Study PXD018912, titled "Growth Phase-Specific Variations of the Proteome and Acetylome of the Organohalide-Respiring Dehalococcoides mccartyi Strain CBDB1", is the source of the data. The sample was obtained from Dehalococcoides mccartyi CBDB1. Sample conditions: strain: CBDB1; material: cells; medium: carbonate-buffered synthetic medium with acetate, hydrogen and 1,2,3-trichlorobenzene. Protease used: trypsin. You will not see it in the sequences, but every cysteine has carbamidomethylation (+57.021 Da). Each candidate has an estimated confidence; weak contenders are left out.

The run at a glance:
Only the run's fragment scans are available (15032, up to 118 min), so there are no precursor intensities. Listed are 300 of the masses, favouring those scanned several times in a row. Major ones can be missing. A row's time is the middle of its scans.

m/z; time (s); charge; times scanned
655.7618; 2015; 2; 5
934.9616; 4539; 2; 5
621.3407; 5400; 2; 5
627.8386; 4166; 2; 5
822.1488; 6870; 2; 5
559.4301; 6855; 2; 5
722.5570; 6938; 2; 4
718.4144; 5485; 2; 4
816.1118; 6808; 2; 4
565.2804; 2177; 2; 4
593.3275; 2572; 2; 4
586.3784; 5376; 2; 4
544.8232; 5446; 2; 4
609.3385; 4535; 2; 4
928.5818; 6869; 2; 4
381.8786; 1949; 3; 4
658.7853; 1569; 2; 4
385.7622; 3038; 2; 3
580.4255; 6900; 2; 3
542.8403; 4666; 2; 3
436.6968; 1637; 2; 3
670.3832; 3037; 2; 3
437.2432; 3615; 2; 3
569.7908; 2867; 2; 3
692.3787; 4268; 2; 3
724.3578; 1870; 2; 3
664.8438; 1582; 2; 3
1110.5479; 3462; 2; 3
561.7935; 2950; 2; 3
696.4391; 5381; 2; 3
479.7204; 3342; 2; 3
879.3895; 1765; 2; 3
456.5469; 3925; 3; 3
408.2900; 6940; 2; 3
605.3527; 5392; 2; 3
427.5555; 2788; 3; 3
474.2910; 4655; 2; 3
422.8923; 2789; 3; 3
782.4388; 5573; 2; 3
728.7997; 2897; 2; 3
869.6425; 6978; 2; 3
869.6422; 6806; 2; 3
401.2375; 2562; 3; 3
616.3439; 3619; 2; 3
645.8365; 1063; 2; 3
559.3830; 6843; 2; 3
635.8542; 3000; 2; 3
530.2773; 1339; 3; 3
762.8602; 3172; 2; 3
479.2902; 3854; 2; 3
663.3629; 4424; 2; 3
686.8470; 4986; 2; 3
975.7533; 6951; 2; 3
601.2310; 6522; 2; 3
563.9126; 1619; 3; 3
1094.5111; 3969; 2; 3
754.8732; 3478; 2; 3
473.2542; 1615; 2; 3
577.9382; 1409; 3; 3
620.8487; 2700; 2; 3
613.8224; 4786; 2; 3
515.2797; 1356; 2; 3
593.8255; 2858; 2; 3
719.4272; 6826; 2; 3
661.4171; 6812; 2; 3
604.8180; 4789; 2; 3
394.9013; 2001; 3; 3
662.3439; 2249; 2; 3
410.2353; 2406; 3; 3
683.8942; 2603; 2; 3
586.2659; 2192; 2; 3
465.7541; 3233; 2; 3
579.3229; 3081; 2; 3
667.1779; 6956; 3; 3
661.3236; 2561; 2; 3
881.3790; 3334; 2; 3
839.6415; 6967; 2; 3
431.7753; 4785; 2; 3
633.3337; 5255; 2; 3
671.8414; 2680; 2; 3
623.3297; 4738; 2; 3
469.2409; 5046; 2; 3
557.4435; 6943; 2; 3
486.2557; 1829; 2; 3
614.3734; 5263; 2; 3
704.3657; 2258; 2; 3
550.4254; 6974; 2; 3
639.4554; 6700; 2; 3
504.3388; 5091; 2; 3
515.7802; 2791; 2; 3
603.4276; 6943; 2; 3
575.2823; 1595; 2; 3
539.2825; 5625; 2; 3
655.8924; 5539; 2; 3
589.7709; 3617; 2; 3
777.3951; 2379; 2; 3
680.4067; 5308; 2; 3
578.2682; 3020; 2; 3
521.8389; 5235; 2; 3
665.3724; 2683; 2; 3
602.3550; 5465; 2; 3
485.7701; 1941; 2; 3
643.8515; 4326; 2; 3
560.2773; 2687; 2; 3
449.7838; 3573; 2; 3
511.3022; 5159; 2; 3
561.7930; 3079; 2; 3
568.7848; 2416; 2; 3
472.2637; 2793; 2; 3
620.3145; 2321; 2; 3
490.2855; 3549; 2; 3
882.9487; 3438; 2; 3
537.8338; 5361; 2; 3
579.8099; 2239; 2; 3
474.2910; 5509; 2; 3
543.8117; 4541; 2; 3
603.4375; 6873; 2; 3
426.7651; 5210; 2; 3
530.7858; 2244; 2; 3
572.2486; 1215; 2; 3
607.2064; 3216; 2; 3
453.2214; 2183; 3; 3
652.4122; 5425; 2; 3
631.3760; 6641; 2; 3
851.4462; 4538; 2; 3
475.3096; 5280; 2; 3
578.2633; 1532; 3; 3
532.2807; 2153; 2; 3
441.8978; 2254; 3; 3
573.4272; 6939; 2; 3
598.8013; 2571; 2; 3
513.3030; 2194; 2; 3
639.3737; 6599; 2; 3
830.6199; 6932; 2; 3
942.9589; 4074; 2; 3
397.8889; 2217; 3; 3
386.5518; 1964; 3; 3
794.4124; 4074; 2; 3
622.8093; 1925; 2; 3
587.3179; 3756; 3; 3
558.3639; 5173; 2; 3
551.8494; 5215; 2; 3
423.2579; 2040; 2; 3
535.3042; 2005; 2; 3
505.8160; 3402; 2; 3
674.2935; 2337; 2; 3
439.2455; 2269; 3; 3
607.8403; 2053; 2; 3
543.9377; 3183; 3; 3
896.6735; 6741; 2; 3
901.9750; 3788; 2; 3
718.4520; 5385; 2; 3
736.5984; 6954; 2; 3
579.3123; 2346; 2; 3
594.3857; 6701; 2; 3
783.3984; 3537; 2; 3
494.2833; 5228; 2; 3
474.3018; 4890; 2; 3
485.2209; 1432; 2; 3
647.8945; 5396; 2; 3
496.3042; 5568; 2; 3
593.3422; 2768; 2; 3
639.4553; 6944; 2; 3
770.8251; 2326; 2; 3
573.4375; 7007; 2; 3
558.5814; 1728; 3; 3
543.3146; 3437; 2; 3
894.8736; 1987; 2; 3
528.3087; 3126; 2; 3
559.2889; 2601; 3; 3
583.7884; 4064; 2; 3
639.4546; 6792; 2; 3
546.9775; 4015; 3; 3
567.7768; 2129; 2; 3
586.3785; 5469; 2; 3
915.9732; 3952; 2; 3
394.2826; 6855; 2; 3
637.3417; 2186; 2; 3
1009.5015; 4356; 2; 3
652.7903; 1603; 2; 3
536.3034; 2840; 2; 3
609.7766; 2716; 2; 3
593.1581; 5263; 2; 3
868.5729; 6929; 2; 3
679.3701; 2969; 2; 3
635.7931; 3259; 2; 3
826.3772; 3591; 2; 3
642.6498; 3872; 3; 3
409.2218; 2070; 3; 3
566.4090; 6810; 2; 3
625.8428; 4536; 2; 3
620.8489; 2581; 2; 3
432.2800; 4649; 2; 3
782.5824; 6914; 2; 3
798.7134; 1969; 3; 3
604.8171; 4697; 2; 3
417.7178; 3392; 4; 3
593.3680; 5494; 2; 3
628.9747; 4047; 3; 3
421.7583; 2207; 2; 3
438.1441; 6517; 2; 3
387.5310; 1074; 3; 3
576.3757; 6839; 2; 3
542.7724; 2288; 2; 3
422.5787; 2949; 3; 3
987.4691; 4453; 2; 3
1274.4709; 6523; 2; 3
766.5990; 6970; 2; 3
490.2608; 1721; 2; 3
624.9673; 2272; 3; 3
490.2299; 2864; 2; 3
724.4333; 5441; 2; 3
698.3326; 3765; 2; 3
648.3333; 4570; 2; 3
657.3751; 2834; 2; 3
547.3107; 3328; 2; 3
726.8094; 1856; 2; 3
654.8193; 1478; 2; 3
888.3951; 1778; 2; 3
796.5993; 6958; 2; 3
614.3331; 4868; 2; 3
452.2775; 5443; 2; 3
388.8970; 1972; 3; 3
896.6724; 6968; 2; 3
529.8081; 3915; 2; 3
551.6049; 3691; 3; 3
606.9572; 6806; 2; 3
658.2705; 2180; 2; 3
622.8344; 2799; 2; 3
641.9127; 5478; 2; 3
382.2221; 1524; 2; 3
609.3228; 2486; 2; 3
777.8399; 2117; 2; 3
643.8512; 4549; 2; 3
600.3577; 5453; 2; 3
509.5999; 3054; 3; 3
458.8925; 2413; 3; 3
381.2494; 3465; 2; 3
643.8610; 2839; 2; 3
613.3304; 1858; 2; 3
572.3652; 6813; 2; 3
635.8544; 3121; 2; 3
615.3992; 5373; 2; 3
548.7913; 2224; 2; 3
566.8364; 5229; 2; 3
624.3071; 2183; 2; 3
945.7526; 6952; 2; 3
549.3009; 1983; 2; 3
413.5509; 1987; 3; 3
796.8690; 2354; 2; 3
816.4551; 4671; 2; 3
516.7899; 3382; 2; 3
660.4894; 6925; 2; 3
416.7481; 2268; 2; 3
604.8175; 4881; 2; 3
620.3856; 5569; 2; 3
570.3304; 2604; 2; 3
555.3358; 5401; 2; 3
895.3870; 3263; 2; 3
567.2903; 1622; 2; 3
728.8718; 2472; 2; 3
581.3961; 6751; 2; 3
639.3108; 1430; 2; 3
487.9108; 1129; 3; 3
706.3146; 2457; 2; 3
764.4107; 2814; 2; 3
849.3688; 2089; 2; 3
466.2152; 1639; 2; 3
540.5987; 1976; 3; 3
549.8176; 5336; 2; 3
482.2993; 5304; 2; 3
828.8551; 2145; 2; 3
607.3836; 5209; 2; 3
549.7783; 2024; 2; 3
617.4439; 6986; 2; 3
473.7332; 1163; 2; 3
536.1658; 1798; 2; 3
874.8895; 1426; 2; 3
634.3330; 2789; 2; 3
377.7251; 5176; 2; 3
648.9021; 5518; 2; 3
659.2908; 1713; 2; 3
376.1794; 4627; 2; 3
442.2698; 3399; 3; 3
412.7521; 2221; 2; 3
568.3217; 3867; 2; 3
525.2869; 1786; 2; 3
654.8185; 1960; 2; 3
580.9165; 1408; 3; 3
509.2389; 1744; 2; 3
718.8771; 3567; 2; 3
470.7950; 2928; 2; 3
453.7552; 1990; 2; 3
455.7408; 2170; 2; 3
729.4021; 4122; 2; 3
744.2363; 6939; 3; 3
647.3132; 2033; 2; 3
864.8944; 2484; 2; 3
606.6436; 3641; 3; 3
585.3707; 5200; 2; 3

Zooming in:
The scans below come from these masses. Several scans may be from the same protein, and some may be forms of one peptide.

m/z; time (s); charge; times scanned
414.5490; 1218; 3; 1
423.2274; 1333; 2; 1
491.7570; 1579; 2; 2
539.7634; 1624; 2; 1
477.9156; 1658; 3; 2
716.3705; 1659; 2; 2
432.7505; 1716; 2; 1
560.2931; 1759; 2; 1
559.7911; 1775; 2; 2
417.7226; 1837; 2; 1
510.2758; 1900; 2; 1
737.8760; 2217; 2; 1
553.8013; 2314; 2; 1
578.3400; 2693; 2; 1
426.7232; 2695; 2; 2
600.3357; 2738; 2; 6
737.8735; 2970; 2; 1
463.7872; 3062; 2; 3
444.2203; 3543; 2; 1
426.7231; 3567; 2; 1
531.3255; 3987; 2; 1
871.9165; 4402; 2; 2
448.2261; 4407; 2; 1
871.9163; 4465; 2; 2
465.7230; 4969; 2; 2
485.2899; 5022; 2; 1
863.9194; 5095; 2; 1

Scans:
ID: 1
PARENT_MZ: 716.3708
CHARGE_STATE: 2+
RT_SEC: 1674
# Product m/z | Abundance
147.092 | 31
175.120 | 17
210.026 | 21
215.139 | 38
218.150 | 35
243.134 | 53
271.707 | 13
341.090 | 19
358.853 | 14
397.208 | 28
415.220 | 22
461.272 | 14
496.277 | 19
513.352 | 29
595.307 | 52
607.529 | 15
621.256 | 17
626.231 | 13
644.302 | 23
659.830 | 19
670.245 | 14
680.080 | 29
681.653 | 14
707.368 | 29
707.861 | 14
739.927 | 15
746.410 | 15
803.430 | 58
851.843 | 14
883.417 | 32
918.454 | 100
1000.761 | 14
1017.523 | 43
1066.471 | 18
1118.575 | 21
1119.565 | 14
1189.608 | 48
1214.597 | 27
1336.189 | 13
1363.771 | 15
Peptide: IEATVDGGEVKDAK
Certainty: firm, 99%
What each peak is:
  215.139 a2
  218.150 y2
  243.134 b2
  397.208 b4-H2O
  415.220 b4
  461.272 y4
  496.277 b5-H2O
  595.307 y12(2+)
  659.830 y13(2+)
  707.368 precursor-H2O(2+)
  707.861 precursor-NH3(2+)
  746.410 y7
  803.430 y8
  918.454 y9
  1017.523 y10
  1118.575 y11
  1189.608 y12
  1214.597 b12

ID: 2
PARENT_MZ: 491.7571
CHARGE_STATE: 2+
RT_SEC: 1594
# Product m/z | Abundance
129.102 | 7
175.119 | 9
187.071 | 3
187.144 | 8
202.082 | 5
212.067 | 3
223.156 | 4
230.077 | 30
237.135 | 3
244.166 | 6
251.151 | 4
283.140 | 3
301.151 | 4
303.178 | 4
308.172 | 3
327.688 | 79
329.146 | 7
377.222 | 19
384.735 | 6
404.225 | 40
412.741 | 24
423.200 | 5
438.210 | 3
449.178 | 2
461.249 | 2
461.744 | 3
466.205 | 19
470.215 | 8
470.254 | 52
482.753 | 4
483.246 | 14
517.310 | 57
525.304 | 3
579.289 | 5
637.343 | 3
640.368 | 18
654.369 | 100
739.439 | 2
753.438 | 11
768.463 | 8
Peptide: (carb)-DAVHITQR
Certainty: good, 85%
What each peak is:
  175.119 y1
  202.082 a2
  212.067 b2-H2O
  223.156 int. HI-CO
  230.077 b2
  237.135 int. VH
  251.151 int. HI
  301.151 a3
  303.178 y2
  308.172 int. AVH
  327.688 y5(2+)
  329.146 b3
  377.222 y6(2+)
  404.225 y3
  412.741 y7(2+)
  438.210 a4
  466.205 b4
  482.753 precursor-H2O(2+)
  483.246 precursor-NH3(2+)
  517.310 y4
  579.289 b5
  637.343 y5-NH3
  654.369 y5
  753.438 y6

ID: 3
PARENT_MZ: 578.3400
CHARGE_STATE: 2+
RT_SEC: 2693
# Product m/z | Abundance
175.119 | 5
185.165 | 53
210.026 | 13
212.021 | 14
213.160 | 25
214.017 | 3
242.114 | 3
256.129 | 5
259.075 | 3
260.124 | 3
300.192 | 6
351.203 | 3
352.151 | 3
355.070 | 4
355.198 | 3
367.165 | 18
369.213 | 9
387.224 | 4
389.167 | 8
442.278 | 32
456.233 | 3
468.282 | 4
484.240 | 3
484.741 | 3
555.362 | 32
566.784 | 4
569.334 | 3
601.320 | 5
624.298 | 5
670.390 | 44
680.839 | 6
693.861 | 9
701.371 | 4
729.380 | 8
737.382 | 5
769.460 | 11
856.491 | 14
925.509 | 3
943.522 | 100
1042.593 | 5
Peptide: IVDLNGNIIGK
Certainty: speculative, 30%
What each peak is:
  185.165 a2
  213.160 b2
  300.192 a3
  569.334 precursor-H2O(2+)
  925.509 y9-H2O
  943.522 y9
  1042.593 y10

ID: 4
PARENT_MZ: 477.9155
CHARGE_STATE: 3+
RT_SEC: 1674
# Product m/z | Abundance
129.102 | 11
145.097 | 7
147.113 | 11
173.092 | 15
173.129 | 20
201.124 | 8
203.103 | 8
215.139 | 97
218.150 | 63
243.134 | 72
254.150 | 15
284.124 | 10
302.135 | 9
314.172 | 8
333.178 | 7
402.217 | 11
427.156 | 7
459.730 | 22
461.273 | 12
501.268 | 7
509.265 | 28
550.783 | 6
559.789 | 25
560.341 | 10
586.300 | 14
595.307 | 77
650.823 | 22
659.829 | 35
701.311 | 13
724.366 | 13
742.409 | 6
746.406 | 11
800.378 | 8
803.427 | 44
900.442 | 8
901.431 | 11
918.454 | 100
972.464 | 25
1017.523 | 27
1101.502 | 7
Same neutral mass as scan 1, at another charge and at about the same time. The peaks in common include that scan's y2, y4, y7, y8, y9, y10, y12(2+) and y13(2+).
Peptide: IEATVDGGEVKDAK
Certainty: firm, 99%
What each peak is:
  129.102 y1-H2O
  145.097 int. AT-CO
  147.113 y1
  173.092 int. AT
  201.124 y2-NH3
  215.139 a2
  218.150 y2
  243.134 b2
  284.124 int. EAT-H2O
  302.135 int. EAT
  314.172 b3
  333.178 y3
  402.217 y8(2+)
  459.730 y9(2+)
  461.273 y4
  509.265 y10(2+)
  550.783 y11-H2O(2+)
  559.789 y11(2+)
  560.341 y5
  586.300 y12-H2O(2+)
  595.307 y12(2+)
  650.823 y13-H2O(2+)
  659.829 y13(2+)
  746.406 y7
  803.427 y8
  900.442 y9-H2O
  901.431 y9-NH3
  918.454 y9
  1017.523 y10

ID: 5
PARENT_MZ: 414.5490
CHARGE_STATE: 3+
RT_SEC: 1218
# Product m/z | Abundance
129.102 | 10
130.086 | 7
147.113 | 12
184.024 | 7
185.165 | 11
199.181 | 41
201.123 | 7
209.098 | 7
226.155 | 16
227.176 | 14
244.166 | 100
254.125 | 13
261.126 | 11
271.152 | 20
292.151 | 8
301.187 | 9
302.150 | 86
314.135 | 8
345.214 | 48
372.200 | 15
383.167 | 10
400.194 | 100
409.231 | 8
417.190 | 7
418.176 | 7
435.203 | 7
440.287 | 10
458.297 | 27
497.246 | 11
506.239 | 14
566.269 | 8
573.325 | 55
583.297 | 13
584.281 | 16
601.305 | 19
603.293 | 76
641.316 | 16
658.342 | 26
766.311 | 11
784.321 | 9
Peptide: no confident match

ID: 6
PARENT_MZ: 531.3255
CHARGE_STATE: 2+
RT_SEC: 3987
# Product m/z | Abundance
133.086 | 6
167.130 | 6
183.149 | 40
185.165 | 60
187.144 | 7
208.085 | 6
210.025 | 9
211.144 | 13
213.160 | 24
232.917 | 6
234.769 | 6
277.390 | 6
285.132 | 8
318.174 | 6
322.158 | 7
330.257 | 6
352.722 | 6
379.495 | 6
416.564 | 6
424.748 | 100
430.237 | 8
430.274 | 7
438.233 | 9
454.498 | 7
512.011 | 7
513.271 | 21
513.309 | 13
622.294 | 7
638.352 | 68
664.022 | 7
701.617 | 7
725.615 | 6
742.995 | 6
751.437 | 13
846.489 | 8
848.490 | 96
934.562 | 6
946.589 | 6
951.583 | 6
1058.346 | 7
Peptide: IVPITVSFGK at M+1
Certainty: tentative, 40%
Other possibilities: IVPLTVSFGK at M+1, tentative, 40%
What each peak is (first sequence):
  183.149 int. PI-CO
  185.165 a2
  211.144 int. PI
  213.160 b2
  424.748 y8(2+)
  438.233 y4
  638.352 y6
  751.437 y7
  848.490 y8

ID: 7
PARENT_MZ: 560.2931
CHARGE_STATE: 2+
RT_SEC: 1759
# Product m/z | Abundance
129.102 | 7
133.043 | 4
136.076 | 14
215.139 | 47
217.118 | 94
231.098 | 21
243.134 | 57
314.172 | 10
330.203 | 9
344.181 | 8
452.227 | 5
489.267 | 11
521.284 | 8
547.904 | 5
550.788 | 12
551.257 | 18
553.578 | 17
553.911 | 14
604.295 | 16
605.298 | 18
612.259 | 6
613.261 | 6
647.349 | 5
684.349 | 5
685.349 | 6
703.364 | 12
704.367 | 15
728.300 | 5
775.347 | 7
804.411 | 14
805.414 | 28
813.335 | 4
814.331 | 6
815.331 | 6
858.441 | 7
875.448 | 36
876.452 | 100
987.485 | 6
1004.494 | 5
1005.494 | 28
Peptide: IEATVDGGEVK at M+2
Certainty: firm, 99%
What each peak is:
  129.102 y1-H2O
  215.139 a2
  243.134 b2
  314.172 b3
  489.267 y5
  604.295 y6
  605.298 y6 13C
  685.349 y7-H2O
  703.364 y7
  704.367 y7 13C
  804.411 y8
  805.414 y8 13C
  875.448 y9
  876.452 y9 13C
  1004.494 y10
  1005.494 y10 13C

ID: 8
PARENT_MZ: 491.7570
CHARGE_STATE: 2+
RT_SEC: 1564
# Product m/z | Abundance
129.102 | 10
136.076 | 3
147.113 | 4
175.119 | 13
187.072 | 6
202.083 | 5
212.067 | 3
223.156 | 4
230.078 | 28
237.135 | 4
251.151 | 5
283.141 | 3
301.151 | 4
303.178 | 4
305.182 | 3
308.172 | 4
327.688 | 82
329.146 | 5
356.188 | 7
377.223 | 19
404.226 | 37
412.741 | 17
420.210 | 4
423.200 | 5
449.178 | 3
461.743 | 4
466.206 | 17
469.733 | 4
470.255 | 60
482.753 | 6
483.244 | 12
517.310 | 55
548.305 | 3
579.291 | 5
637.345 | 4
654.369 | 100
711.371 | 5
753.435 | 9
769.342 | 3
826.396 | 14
Same precursor as scan 2. Shared peaks include that scan's y2, y3, y4, y5, y5(2+), y6, y6(2+) and y7(2+).
Peptide: (carb)-DAVHITQR
Certainty: good, 85%
What each peak is:
  175.119 y1
  202.083 a2
  212.067 b2-H2O
  223.156 int. HI-CO
  230.078 b2
  237.135 int. VH
  251.151 int. HI
  301.151 a3
  303.178 y2
  308.172 int. AVH
  327.688 y5(2+)
  329.146 b3
  377.223 y6(2+)
  404.226 y3
  412.741 y7(2+)
  466.206 b4
  482.753 precursor-H2O(2+)
  483.244 precursor-NH3(2+)
  517.310 y4
  579.291 b5
  637.345 y5-NH3
  654.369 y5
  753.435 y6

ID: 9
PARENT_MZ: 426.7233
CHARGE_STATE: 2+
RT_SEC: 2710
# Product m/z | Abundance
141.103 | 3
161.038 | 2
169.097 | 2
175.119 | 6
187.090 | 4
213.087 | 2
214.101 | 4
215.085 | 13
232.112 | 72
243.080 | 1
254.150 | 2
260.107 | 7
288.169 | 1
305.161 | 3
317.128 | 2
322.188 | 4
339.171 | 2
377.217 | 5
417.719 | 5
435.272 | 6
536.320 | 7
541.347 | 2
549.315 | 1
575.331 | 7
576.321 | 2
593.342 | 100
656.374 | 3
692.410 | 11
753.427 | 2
Peptide: CVGTLFR
Certainty: firm, 99%
What each peak is:
  175.119 y1
  232.112 a2
  260.107 b2
  288.169 y5-H2O(2+)
  305.161 y2-NH3
  317.128 b3
  322.188 y2
  417.719 precursor-H2O(2+)
  435.272 y3
  536.320 y4
  575.331 y5-H2O
  576.321 y5-NH3
  593.342 y5
  692.410 y6

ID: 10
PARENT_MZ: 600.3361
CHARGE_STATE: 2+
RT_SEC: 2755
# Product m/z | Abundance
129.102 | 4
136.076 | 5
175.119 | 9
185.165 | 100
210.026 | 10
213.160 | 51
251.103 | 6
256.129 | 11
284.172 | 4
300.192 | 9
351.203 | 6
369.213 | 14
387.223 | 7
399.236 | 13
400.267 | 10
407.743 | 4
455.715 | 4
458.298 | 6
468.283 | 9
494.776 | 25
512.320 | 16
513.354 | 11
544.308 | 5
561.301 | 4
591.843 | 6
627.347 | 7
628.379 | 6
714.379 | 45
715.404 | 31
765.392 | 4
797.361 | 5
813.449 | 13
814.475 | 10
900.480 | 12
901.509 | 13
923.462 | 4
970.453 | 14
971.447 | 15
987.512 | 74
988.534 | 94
Peptide: unknown

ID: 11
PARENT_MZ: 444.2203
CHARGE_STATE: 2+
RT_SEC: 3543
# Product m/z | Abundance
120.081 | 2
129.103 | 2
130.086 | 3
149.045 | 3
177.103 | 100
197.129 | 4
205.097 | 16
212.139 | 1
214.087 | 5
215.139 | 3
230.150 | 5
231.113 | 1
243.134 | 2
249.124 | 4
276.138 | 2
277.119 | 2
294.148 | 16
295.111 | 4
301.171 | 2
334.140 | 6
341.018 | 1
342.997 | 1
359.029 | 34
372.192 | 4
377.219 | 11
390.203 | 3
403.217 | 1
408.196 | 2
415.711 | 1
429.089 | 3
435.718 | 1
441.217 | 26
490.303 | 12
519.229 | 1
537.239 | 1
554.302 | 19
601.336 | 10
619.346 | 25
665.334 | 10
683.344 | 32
Peptide: GFEIFM(ox)K
Certainty: firm, 99%
What each peak is:
  120.081 Imm-F
  129.103 y1-H2O
  130.086 y1-NH3
  177.103 a2
  205.097 b2
  215.139 int. EI-CO
  230.150 y2-CH4SO
  243.134 int. EI
  276.138 y2-H2O
  277.119 y2-NH3
  294.148 y2
  295.111 int. FM(ox)
  334.140 b3
  372.192 int. FEI-H2O
  377.219 y3-CH4SO
  390.203 int. FEI
  408.196 int. IFM(ox)
  415.711 y6(2+)
  441.217 y3
  490.303 y4-CH4SO
  537.239 int. EIFM(ox)
  554.302 y4
  619.346 y5-CH4SO
  665.334 y5-H2O
  683.344 y5

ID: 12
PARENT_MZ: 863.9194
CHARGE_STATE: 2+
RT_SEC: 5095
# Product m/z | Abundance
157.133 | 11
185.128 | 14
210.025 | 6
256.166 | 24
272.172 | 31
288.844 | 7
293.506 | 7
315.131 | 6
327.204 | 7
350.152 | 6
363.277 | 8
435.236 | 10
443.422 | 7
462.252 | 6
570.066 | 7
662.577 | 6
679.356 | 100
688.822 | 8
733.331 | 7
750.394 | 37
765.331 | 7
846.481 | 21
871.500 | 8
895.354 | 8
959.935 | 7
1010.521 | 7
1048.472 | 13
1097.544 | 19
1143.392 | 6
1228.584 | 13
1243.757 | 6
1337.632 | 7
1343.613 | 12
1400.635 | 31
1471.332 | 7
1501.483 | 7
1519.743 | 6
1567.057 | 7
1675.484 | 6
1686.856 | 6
Peptide: ALAAGDMSM(ox)LAPFYPR
Certainty: firm, 99%
What each peak is:
  157.133 a2
  185.128 b2
  256.166 b3
  272.172 y2
  315.131 int. AAGD
  327.204 b4
  435.236 y3
  679.356 y5
  750.394 y6
  1010.521 y8
  1048.472 b11
  1097.544 y9
  1228.584 y10
  1343.613 y11
  1400.635 y12

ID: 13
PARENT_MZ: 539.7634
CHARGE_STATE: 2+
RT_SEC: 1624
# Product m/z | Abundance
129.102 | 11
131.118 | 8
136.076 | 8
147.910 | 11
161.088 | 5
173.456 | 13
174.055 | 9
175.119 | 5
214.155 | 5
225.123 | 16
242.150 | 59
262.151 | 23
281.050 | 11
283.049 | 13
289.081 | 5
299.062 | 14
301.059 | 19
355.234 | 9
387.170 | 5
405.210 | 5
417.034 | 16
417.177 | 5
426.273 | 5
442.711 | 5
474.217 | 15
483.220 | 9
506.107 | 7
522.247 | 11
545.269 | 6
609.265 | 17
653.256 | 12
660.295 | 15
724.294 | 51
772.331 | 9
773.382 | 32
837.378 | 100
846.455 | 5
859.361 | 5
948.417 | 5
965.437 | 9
Peptide: IQLAM(ox)EDSR
Certainty: firm, 99%
What each peak is:
  175.119 y1
  214.155 a2
  225.123 b2-NH3
  242.150 b2
  262.151 y2
  355.234 b3
  426.273 b4
  474.217 y8-H2O(2+)
  483.220 y8(2+)
  653.256 y5
  660.295 y6-CH4SO
  724.294 y6
  773.382 y7-CH4SO
  837.378 y7
  948.417 y8-NH3
  965.437 y8

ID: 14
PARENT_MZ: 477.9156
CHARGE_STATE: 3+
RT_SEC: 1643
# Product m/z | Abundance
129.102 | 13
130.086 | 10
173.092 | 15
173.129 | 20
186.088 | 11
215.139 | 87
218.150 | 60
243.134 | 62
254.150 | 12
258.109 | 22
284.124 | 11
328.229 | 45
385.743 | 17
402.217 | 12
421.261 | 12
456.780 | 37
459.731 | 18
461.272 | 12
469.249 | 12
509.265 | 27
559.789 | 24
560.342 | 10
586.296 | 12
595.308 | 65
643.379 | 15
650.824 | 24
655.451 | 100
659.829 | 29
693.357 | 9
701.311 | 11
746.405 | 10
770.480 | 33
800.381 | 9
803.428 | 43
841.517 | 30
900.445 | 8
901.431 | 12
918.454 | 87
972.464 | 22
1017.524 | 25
Same precursor as scan 4. The peaks in common include that scan's y8(2+), y9, y9(2+), y10, y10(2+), y11(2+), y12(2+) and y13(2+).
Peptide: IEATVDGGEVKDAK
Certainty: firm, 99%
What each peak is:
  129.102 y1-H2O
  130.086 y1-NH3
  173.092 int. AT
  215.139 a2
  218.150 y2
  243.134 b2
  402.217 y8(2+)
  459.731 y9(2+)
  461.272 y4
  509.265 y10(2+)
  559.789 y11(2+)
  560.342 y5
  595.308 y12(2+)
  650.824 y13-H2O(2+)
  659.829 y13(2+)
  746.405 y7
  803.428 y8
  900.445 y9-H2O
  901.431 y9-NH3
  918.454 y9
  1017.524 y10

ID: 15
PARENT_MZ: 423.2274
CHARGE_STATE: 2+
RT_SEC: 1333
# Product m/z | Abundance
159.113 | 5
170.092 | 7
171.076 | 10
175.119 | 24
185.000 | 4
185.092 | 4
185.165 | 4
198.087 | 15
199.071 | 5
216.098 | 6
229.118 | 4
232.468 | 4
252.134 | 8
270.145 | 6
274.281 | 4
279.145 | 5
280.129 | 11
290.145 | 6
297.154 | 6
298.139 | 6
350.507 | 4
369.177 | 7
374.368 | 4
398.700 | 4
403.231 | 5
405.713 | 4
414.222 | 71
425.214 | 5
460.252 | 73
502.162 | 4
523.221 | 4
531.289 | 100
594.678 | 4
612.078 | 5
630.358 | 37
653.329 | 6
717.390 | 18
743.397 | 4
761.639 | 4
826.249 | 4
Peptide: QSVAGLDR
Certainty: firm, 99%
What each peak is:
  175.119 y1
  198.087 b2-H2O
  199.071 b2-NH3
  216.098 b2
  229.118 int. LD
  290.145 y2
  297.154 b3-H2O
  298.139 b3-NH3
  369.177 b4-NH3
  403.231 y3
  414.222 precursor-H2O(2+)
  425.214 b5-H2O
  460.252 y4
  531.289 y5
  630.358 y6
  653.329 b7-H2O
  717.390 y7

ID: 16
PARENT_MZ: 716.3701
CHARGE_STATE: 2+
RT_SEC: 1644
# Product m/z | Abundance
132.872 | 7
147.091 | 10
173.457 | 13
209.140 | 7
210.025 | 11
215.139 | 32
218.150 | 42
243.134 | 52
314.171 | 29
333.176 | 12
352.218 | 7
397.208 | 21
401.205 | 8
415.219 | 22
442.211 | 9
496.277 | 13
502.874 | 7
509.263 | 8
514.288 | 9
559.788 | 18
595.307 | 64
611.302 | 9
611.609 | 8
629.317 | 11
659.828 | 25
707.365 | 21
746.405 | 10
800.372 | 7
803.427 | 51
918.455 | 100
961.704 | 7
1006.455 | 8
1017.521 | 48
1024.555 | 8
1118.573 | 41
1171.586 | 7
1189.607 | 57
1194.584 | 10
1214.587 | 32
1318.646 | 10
The same neutral mass as scan 14, at another charge and at about the same time. The peaks in common include scan 14's y7, y8, y9, y10, y10(2+), y11(2+), y12(2+) and y13(2+).
Peptide: IEATVDGGEVKDAK
Certainty: firm, 99%
What each peak is:
  215.139 a2
  218.150 y2
  243.134 b2
  314.171 b3
  333.176 y3
  397.208 b4-H2O
  401.205 int. EATV
  415.219 b4
  496.277 b5-H2O
  509.263 y10(2+)
  514.288 b5
  559.788 y11(2+)
  595.307 y12(2+)
  611.302 b6-H2O
  629.317 b6
  659.828 y13(2+)
  707.365 precursor-H2O(2+)
  746.405 y7
  803.427 y8
  918.455 y9
  1017.521 y10
  1118.573 y11
  1171.586 y12-H2O
  1189.607 y12
  1214.587 b12
  1318.646 y13

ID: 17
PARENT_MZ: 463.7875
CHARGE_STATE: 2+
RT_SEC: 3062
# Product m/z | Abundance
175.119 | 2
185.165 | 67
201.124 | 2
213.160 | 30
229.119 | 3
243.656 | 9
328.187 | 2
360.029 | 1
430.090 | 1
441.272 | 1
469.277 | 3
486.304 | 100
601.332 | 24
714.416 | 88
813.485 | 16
Peptide: IVIDPITR
Certainty: firm, 99%
What each peak is:
  175.119 y1
  185.165 a2
  201.124 int. ID-CO
  213.160 b2
  229.119 int. ID
  243.656 y4(2+)
  328.187 int. VID
  441.272 b4
  469.277 y4-NH3
  486.304 y4
  601.332 y5
  714.416 y6
  813.485 y7

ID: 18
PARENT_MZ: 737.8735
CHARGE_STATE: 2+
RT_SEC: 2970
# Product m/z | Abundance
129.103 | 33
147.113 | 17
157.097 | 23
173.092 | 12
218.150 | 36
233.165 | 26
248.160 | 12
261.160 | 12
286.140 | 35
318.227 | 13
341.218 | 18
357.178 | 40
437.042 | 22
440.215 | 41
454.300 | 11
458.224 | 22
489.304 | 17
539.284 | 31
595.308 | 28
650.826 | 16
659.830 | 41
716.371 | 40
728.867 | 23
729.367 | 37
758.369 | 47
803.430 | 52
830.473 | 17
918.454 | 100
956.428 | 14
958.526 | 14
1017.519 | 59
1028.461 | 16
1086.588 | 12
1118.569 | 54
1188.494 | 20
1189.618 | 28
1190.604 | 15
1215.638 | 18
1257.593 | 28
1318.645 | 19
Relative to scan 1, this peptide measures about 43.01 Da heavier. Shared peaks include that scan's y2, y8, y9, y10, y11, y12, y12(2+) and y13(2+). Moved by the same mass: that scan's b2 to 286.140, b4 to 458.224, b12 to 1257.593.
Peptide: (carb)-IEATVDGGEVKDAK
Certainty: good, 90%
What each peak is:
  129.103 a1
  147.113 y1
  157.097 b1
  173.092 int. AT
  218.150 y2
  286.140 b2
  357.178 b3
  440.215 b4-H2O
  458.224 b4
  539.284 b5-H2O
  595.308 y12(2+)
  650.826 y13-H2O(2+)
  659.830 y13(2+)
  728.867 precursor-H2O(2+)
  729.367 precursor-NH3(2+)
  803.430 y8
  918.454 y9
  1017.519 y10
  1118.569 y11
  1189.618 y12
  1257.593 b12
  1318.645 y13

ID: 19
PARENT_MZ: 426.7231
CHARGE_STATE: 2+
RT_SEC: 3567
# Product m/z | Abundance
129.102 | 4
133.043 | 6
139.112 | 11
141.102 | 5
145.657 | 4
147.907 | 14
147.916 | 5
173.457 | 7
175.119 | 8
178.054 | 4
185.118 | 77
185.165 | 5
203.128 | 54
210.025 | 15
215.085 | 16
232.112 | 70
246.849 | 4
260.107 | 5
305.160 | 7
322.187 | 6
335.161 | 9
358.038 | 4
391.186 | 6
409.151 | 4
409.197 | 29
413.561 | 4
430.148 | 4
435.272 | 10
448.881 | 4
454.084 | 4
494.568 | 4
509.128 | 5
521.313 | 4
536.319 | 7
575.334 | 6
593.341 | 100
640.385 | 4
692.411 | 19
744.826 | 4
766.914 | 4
Same precursor as scan 9, but 14 min later. The peaks in common include scan 9's b2, y1, y2, y3, y4, y5 and y6.
Peptide: CVGTLFR
Certainty: firm, 99%
What each peak is:
  133.043 a1
  175.119 y1
  232.112 a2
  260.107 b2
  305.160 y2-NH3
  322.187 y2
  435.272 y3
  536.319 y4
  575.334 y5-H2O
  593.341 y5
  692.411 y6

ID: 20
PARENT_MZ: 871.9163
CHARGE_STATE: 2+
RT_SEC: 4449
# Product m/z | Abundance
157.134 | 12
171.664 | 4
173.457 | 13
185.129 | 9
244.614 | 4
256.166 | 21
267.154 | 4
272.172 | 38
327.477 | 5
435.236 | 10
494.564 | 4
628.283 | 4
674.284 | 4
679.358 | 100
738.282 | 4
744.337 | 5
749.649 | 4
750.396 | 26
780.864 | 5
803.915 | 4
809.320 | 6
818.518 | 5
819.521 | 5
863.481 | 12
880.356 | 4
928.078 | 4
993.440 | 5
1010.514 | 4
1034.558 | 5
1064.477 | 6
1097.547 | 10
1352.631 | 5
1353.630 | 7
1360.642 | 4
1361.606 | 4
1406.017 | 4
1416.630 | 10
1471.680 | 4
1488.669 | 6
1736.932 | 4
Against scan 12, this peptide measures about 15.99 Da heavier. The peaks in common include scan 12's b2, b3, y2, y3, y5, y6, y8 and y9. Moved by the same mass: that scan's b11 to 1064.477, y12 to 1416.630.
Peptide: ALAAGDM(ox)SM(ox)LAPFYPR
Certainty: firm, 99%
What each peak is:
  157.134 a2
  185.129 b2
  256.166 b3
  272.172 y2
  435.236 y3
  628.283 b7-H2O
  679.358 y5
  744.337 y13(2+)
  750.396 y6
  863.481 y7
  880.356 b9
  993.440 b10
  1010.514 y8
  1064.477 b11
  1097.547 y9
  1352.631 y12-CH4SO
  1353.630 y12-CH4SO 13C
  1416.630 y12

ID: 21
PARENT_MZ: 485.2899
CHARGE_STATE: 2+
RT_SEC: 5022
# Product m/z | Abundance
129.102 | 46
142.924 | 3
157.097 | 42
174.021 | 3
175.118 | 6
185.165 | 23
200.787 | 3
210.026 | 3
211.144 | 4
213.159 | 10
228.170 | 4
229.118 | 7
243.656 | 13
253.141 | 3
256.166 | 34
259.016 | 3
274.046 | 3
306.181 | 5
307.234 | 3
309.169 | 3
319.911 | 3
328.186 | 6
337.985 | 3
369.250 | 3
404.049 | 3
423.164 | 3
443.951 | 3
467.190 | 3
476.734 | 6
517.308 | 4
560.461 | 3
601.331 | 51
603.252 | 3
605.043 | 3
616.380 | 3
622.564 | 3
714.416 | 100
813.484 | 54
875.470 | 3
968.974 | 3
Relative to scan 17, this peptide measures about 43.00 Da heavier. Shared peaks include scan 17's y1, y4(2+), y5, y6 and y7. Moved by the same mass: scan 17's b2 to 256.166.
Peptide: (carb)-IVIDPITR
Certainty: good, 90%
What each peak is:
  129.102 a1
  157.097 b1
  175.118 y1
  185.165 int. VI-CO
  211.144 int. PI
  213.159 int. VI
  228.170 a2
  229.118 int. ID
  243.656 y4(2+)
  256.166 b2
  328.186 int. VID
  369.250 b3
  601.331 y5
  714.416 y6
  813.484 y7

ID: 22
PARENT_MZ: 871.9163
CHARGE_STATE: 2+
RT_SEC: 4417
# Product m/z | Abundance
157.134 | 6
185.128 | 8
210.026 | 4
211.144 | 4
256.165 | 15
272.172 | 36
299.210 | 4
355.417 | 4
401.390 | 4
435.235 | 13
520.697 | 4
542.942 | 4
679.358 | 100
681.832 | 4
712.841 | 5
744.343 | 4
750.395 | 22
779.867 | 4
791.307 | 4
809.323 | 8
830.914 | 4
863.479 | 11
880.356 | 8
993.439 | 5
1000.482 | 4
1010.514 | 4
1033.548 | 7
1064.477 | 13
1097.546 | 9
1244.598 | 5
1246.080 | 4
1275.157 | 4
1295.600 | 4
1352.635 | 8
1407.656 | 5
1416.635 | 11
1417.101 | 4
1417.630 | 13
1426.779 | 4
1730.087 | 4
Same precursor as scan 20. The peaks in common include that scan's y3, y5, y6, y7, y8, y9, y12 and y13(2+).
Peptide: ALAAGDM(ox)SM(ox)LAPFYPR
Certainty: firm, 99%
What each peak is:
  157.134 a2
  185.128 b2
  256.165 b3
  272.172 y2
  435.235 y3
  679.358 y5
  744.343 y13(2+)
  750.395 y6
  863.479 y7
  880.356 b9
  993.439 b10
  1000.482 b11-CH4SO
  1010.514 y8
  1033.548 y9-CH4SO
  1064.477 b11
  1097.546 y9
  1244.598 b13-CH4SO
  1352.635 y12-CH4SO
  1407.656 b14-CH4SO
  1416.635 y12
  1417.630 y12 13C

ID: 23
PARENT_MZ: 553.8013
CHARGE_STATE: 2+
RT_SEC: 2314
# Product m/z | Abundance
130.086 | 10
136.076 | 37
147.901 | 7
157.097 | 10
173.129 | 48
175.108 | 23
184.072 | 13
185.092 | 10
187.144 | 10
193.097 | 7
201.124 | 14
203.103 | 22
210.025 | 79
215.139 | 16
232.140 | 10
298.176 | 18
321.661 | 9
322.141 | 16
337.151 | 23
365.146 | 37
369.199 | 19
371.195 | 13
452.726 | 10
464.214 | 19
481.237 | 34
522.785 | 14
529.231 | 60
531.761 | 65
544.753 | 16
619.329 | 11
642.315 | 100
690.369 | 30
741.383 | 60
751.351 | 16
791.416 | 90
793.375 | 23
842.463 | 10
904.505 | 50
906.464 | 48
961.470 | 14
Peptide: TTITAEELTK
Certainty: good, 90%
What each peak is:
  130.086 y1-NH3
  175.108 a2
  185.092 b2-H2O
  203.103 b2
  298.176 b3-H2O
  619.329 y5
  690.369 y6
  791.416 y7
  904.505 y8

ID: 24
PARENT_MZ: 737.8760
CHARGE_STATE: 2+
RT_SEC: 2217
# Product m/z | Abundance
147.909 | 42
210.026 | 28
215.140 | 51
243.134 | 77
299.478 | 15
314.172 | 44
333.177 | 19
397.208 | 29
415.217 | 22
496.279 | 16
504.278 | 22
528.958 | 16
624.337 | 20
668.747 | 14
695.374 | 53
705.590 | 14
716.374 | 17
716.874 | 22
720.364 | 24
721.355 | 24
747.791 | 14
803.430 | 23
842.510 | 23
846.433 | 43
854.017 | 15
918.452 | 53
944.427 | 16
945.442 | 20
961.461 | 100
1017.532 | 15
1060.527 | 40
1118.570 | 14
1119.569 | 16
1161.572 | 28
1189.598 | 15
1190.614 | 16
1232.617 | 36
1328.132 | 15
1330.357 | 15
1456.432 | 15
Against scan 1, this peptide measures about 43.01 Da heavier. The peaks in common include that scan's b2 and b4. Moved by the same mass: scan 1's y4 to 504.278, y8 to 846.433, y9 to 961.461, y10 to 1060.527, y11 to 1161.572.
Peptide: IEATVDGGEVK(carb)DAK
Certainty: good, 85%
What each peak is:
  215.140 a2
  243.134 b2
  314.172 b3
  333.177 y3
  397.208 b4-H2O
  415.217 b4
  496.279 b5-H2O
  504.278 y4
  846.433 y8
  944.427 y9-NH3
  961.461 y9
  1060.527 y10
  1161.572 y11
  1232.617 y12

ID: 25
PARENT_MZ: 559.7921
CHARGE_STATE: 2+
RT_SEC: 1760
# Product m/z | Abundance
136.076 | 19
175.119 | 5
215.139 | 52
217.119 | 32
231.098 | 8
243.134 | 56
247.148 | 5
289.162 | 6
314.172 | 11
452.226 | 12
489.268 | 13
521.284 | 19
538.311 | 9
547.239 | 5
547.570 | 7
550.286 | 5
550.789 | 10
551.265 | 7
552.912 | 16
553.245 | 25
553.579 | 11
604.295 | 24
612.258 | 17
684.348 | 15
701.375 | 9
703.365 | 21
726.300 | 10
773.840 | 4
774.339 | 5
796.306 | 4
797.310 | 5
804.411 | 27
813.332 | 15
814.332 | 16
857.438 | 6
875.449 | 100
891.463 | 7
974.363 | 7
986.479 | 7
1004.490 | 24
Peptide: IEATVDGGEVK at M+1
Certainty: firm, 99%
What each peak is:
  215.139 a2
  243.134 b2
  314.172 b3
  489.268 y5
  550.286 precursor-H2O(2+)
  550.789 precursor-H2O(2+) 13C
  604.295 y6
  703.365 y7
  804.411 y8
  857.438 y9-H2O
  875.449 y9
  986.479 y10-H2O
  1004.490 y10

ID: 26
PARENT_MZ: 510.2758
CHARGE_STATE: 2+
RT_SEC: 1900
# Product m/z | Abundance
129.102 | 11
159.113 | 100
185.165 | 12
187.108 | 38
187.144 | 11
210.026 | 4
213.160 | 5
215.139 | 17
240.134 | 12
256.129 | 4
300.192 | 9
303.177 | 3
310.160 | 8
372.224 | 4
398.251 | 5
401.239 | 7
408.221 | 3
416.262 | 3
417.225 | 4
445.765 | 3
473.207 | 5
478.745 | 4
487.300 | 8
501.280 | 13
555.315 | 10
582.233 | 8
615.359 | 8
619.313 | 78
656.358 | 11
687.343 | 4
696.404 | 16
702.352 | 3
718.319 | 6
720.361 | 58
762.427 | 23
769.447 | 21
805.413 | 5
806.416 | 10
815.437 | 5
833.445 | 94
Peptide: SVITPM(ox)EVK
Certainty: good, 90%
What each peak is:
  129.102 y1-H2O
  159.113 a2
  185.165 int. VI-CO
  187.108 b2
  187.144 int. IT-CO
  213.160 int. VI
  215.139 int. IT
  300.192 b3
  310.160 y5(2+)
  401.239 b4
  408.221 y7-H2O(2+)
  417.225 y7(2+)
  473.207 int. PM(ox)EV
  555.315 y5-CH4SO
  619.313 y5
  656.358 y6-CH4SO
  702.352 y6-H2O
  720.361 y6
  769.447 y7-CH4SO
  815.437 y7-H2O
  833.445 y7

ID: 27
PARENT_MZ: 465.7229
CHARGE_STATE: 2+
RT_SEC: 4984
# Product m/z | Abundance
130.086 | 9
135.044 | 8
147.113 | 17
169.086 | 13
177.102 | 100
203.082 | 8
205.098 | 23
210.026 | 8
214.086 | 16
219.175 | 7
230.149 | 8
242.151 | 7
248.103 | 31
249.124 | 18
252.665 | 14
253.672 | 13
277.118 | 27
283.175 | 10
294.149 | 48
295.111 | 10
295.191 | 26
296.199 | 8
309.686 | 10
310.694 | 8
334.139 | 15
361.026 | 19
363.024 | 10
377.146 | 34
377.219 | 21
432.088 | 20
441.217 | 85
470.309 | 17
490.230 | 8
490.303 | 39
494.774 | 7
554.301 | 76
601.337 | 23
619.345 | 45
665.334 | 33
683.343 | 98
Relative to scan 11, this peptide measures about 43.01 Da heavier. Shared peaks include scan 11's y2, y3, y4 and y5. Shifted by that mass: that scan's b2 to 248.103, b3 to 377.146.
Peptide: (carb)-GFEIFM(ox)K
Certainty: good, 85%
What each peak is:
  130.086 y1-NH3
  147.113 y1
  230.149 y2-CH4SO
  248.103 b2
  249.124 int. FE-CO
  277.118 int. FE
  294.149 y2
  295.111 int. FM(ox)
  377.146 b3
  377.219 y3-CH4SO
  441.217 y3
  490.230 b4
  490.303 y4-CH4SO
  554.301 y4
  619.345 y5-CH4SO
  665.334 y5-H2O
  683.343 y5

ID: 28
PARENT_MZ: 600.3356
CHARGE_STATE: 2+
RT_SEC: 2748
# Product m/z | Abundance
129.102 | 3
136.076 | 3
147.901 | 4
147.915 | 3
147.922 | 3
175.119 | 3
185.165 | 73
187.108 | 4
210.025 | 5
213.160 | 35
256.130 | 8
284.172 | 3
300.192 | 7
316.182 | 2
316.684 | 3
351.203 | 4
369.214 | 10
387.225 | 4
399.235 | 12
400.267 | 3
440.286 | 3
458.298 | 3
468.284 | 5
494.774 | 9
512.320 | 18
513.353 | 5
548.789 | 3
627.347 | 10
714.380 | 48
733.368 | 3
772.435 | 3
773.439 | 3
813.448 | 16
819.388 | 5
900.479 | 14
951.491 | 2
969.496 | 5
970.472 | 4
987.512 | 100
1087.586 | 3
Peptide: none found

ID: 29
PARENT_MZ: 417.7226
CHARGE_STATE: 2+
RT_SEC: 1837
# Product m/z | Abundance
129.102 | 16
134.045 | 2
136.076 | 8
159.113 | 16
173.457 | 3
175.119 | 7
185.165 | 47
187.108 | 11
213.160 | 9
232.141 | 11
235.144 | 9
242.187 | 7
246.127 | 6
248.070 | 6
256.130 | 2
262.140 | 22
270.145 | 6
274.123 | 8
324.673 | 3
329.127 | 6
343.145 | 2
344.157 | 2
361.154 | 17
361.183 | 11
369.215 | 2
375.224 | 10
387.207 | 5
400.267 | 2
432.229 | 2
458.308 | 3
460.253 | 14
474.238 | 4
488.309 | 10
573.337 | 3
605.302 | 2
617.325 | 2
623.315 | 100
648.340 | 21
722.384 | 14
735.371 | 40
Peptide: VSCLLKD
Certainty: firm, 99%
What each peak is:
  134.045 y1
  159.113 a2
  187.108 b2
  262.140 y2
  324.673 y5(2+)
  329.127 b3-H2O
  343.145 int. SCL-H2O
  361.154 int. SCL
  375.224 y3
  387.207 int. CLL
  474.238 int. SCLL
  488.309 y4
  648.340 y5
  735.371 y6
Likely also present: LVYVEGR (2+), giving y1 175.119, b2 213.160, y2 232.141, y3 361.183, y4 460.253, y5 623.315, y6 722.384

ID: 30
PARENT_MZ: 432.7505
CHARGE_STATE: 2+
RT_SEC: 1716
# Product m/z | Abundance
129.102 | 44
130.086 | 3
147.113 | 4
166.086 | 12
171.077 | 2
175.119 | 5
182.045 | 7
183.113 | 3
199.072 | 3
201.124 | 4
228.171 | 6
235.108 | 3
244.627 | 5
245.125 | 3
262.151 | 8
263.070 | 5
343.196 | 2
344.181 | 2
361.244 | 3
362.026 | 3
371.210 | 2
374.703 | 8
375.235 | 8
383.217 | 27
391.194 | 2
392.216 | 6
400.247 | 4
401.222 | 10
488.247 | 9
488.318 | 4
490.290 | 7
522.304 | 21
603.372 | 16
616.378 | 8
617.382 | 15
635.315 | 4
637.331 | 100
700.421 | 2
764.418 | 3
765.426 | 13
Peptide: VKDFISR
Certainty: firm, 99%
What each peak is:
  175.119 y1
  183.113 int. IS-H2O
  201.124 int. IS
  228.171 b2
  245.125 y2-NH3
  262.151 y2
  343.196 b3
  374.703 y6-NH3(2+)
  375.235 y3
  383.217 y6(2+)
  522.304 y4
  637.331 y5
  765.426 y6

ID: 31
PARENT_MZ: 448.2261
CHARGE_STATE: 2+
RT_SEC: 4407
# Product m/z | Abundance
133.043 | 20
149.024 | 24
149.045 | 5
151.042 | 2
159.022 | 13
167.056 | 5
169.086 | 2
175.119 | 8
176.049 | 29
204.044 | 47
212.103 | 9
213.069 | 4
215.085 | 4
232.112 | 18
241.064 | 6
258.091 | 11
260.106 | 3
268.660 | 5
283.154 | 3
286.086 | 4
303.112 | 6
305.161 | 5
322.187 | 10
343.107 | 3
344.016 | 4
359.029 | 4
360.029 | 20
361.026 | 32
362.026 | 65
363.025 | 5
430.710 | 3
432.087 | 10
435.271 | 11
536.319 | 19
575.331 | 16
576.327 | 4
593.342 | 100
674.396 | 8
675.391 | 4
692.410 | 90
Against scan 9, the neutral mass is about 43.01 Da heavier. Recurring here: that scan's y1, y2, y3, y4, y5 and y6. Moved by the same mass: that scan's b2 to 303.112.
Peptide: (carb)-CVGTLFR
Certainty: good, 90%
What each peak is:
  133.043 Imm-C(cam)
  175.119 y1
  176.049 a1
  204.044 b1
  268.660 y4(2+)
  303.112 b2
  305.161 y2-NH3
  322.187 y2
  435.271 y3
  536.319 y4
  575.331 y5-H2O
  593.342 y5
  674.396 y6-H2O
  692.410 y6

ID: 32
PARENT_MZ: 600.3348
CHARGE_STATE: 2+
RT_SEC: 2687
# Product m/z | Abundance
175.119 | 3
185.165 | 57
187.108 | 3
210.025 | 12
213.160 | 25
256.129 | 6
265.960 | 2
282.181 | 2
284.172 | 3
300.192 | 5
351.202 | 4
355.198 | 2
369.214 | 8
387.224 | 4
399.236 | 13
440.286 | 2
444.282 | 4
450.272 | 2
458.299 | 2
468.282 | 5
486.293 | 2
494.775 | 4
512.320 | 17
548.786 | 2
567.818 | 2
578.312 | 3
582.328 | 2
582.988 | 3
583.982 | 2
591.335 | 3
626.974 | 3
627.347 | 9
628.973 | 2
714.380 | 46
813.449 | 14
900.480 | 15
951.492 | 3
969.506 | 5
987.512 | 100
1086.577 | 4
Peptide: (carb)-INLKDSPEIK
Certainty: speculative, 15%
Other possibilities: INLK(carb)DSPEIK, speculative, 10%
What each peak is (first sequence):
  468.282 y4-H2O
  486.293 y4
  512.320 b4
  591.335 precursor-H2O(2+)
  627.347 b5
  714.380 b6

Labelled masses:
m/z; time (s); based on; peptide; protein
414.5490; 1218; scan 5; unassigned; -
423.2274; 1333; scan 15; QSVAGLDR; Peptidase, M16 family (A0A916KNB5)
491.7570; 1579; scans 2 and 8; (carb)-DAVHITQR; hupL
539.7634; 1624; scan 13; IQLAM(ox)EDSR; Peptidase, M16 family (A0A916KNB5)
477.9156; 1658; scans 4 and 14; IEATVDGGEVKDAK; hupL
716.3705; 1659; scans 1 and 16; IEATVDGGEVKDAK; hupL
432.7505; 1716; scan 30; VKDFISR; hupL
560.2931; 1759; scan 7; IEATVDGGEVK at M+2; hupL
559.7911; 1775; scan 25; IEATVDGGEVK at M+1; hupL
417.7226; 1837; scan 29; VSCLLKD; Peptidase, M16 family (A0A916KNB5)
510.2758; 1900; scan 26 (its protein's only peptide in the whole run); SVITPM(ox)EVK; MEMO1 family protein C1G86_1203 (A0A328ENT8) (rests on one peptide)
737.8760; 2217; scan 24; IEATVDGGEVK(carb)DAK; hupL
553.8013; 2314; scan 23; TTITAEELTK; Peptidase, M16 family (A0A916KNB5)
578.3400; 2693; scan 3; IVDLNGNIIGK (only a guess); Uncharacterized protein (A0AB38ZA09), if the peptide is right
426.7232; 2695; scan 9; CVGTLFR; hupL
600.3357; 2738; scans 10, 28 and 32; (carb)-INLKDSPEIK (only a guess); Uncharacterized protein (A0AB38ZA09), if the peptide is right
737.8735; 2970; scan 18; (carb)-IEATVDGGEVKDAK; hupL
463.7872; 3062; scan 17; IVIDPITR; hupL
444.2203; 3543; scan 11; GFEIFM(ox)K; hupL
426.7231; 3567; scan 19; CVGTLFR; hupL
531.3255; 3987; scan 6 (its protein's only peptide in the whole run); IVPITVSFGK at M+1 (only a guess); MEMO1 family protein C1G86_1203 (A0A328ENT8), if the peptide is right (rests on one peptide)
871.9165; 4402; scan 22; ALAAGDM(ox)SM(ox)LAPFYPR; hupL
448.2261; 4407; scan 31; (carb)-CVGTLFR; hupL
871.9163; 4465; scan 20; ALAAGDM(ox)SM(ox)LAPFYPR; hupL
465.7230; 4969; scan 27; (carb)-GFEIFM(ox)K; hupL
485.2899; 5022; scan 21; (carb)-IVIDPITR; hupL
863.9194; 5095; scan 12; ALAAGDMSM(ox)LAPFYPR; hupL

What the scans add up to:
- Scans 1, 2, 4, 7, 8, 9, 11, 12, 14, 16, 17, 18, 19, 20, 21, 22, 24, 25, 27, 30 and 31: 8 peptides of Ni/Fe hydrogenase large subunit (hupL, A0A916KLL3). These scans cover residues 4-11, 18-45, 51-58 and 136-158 of its 526 residues.
- Scans 13, 15, 23 and 29: 4 peptides of Peptidase, M16 family (cbdbA1394, A0A916KNB5). These scans cover residues 162-169, 327-336, 345-353 and 413-419 of its 419 residues.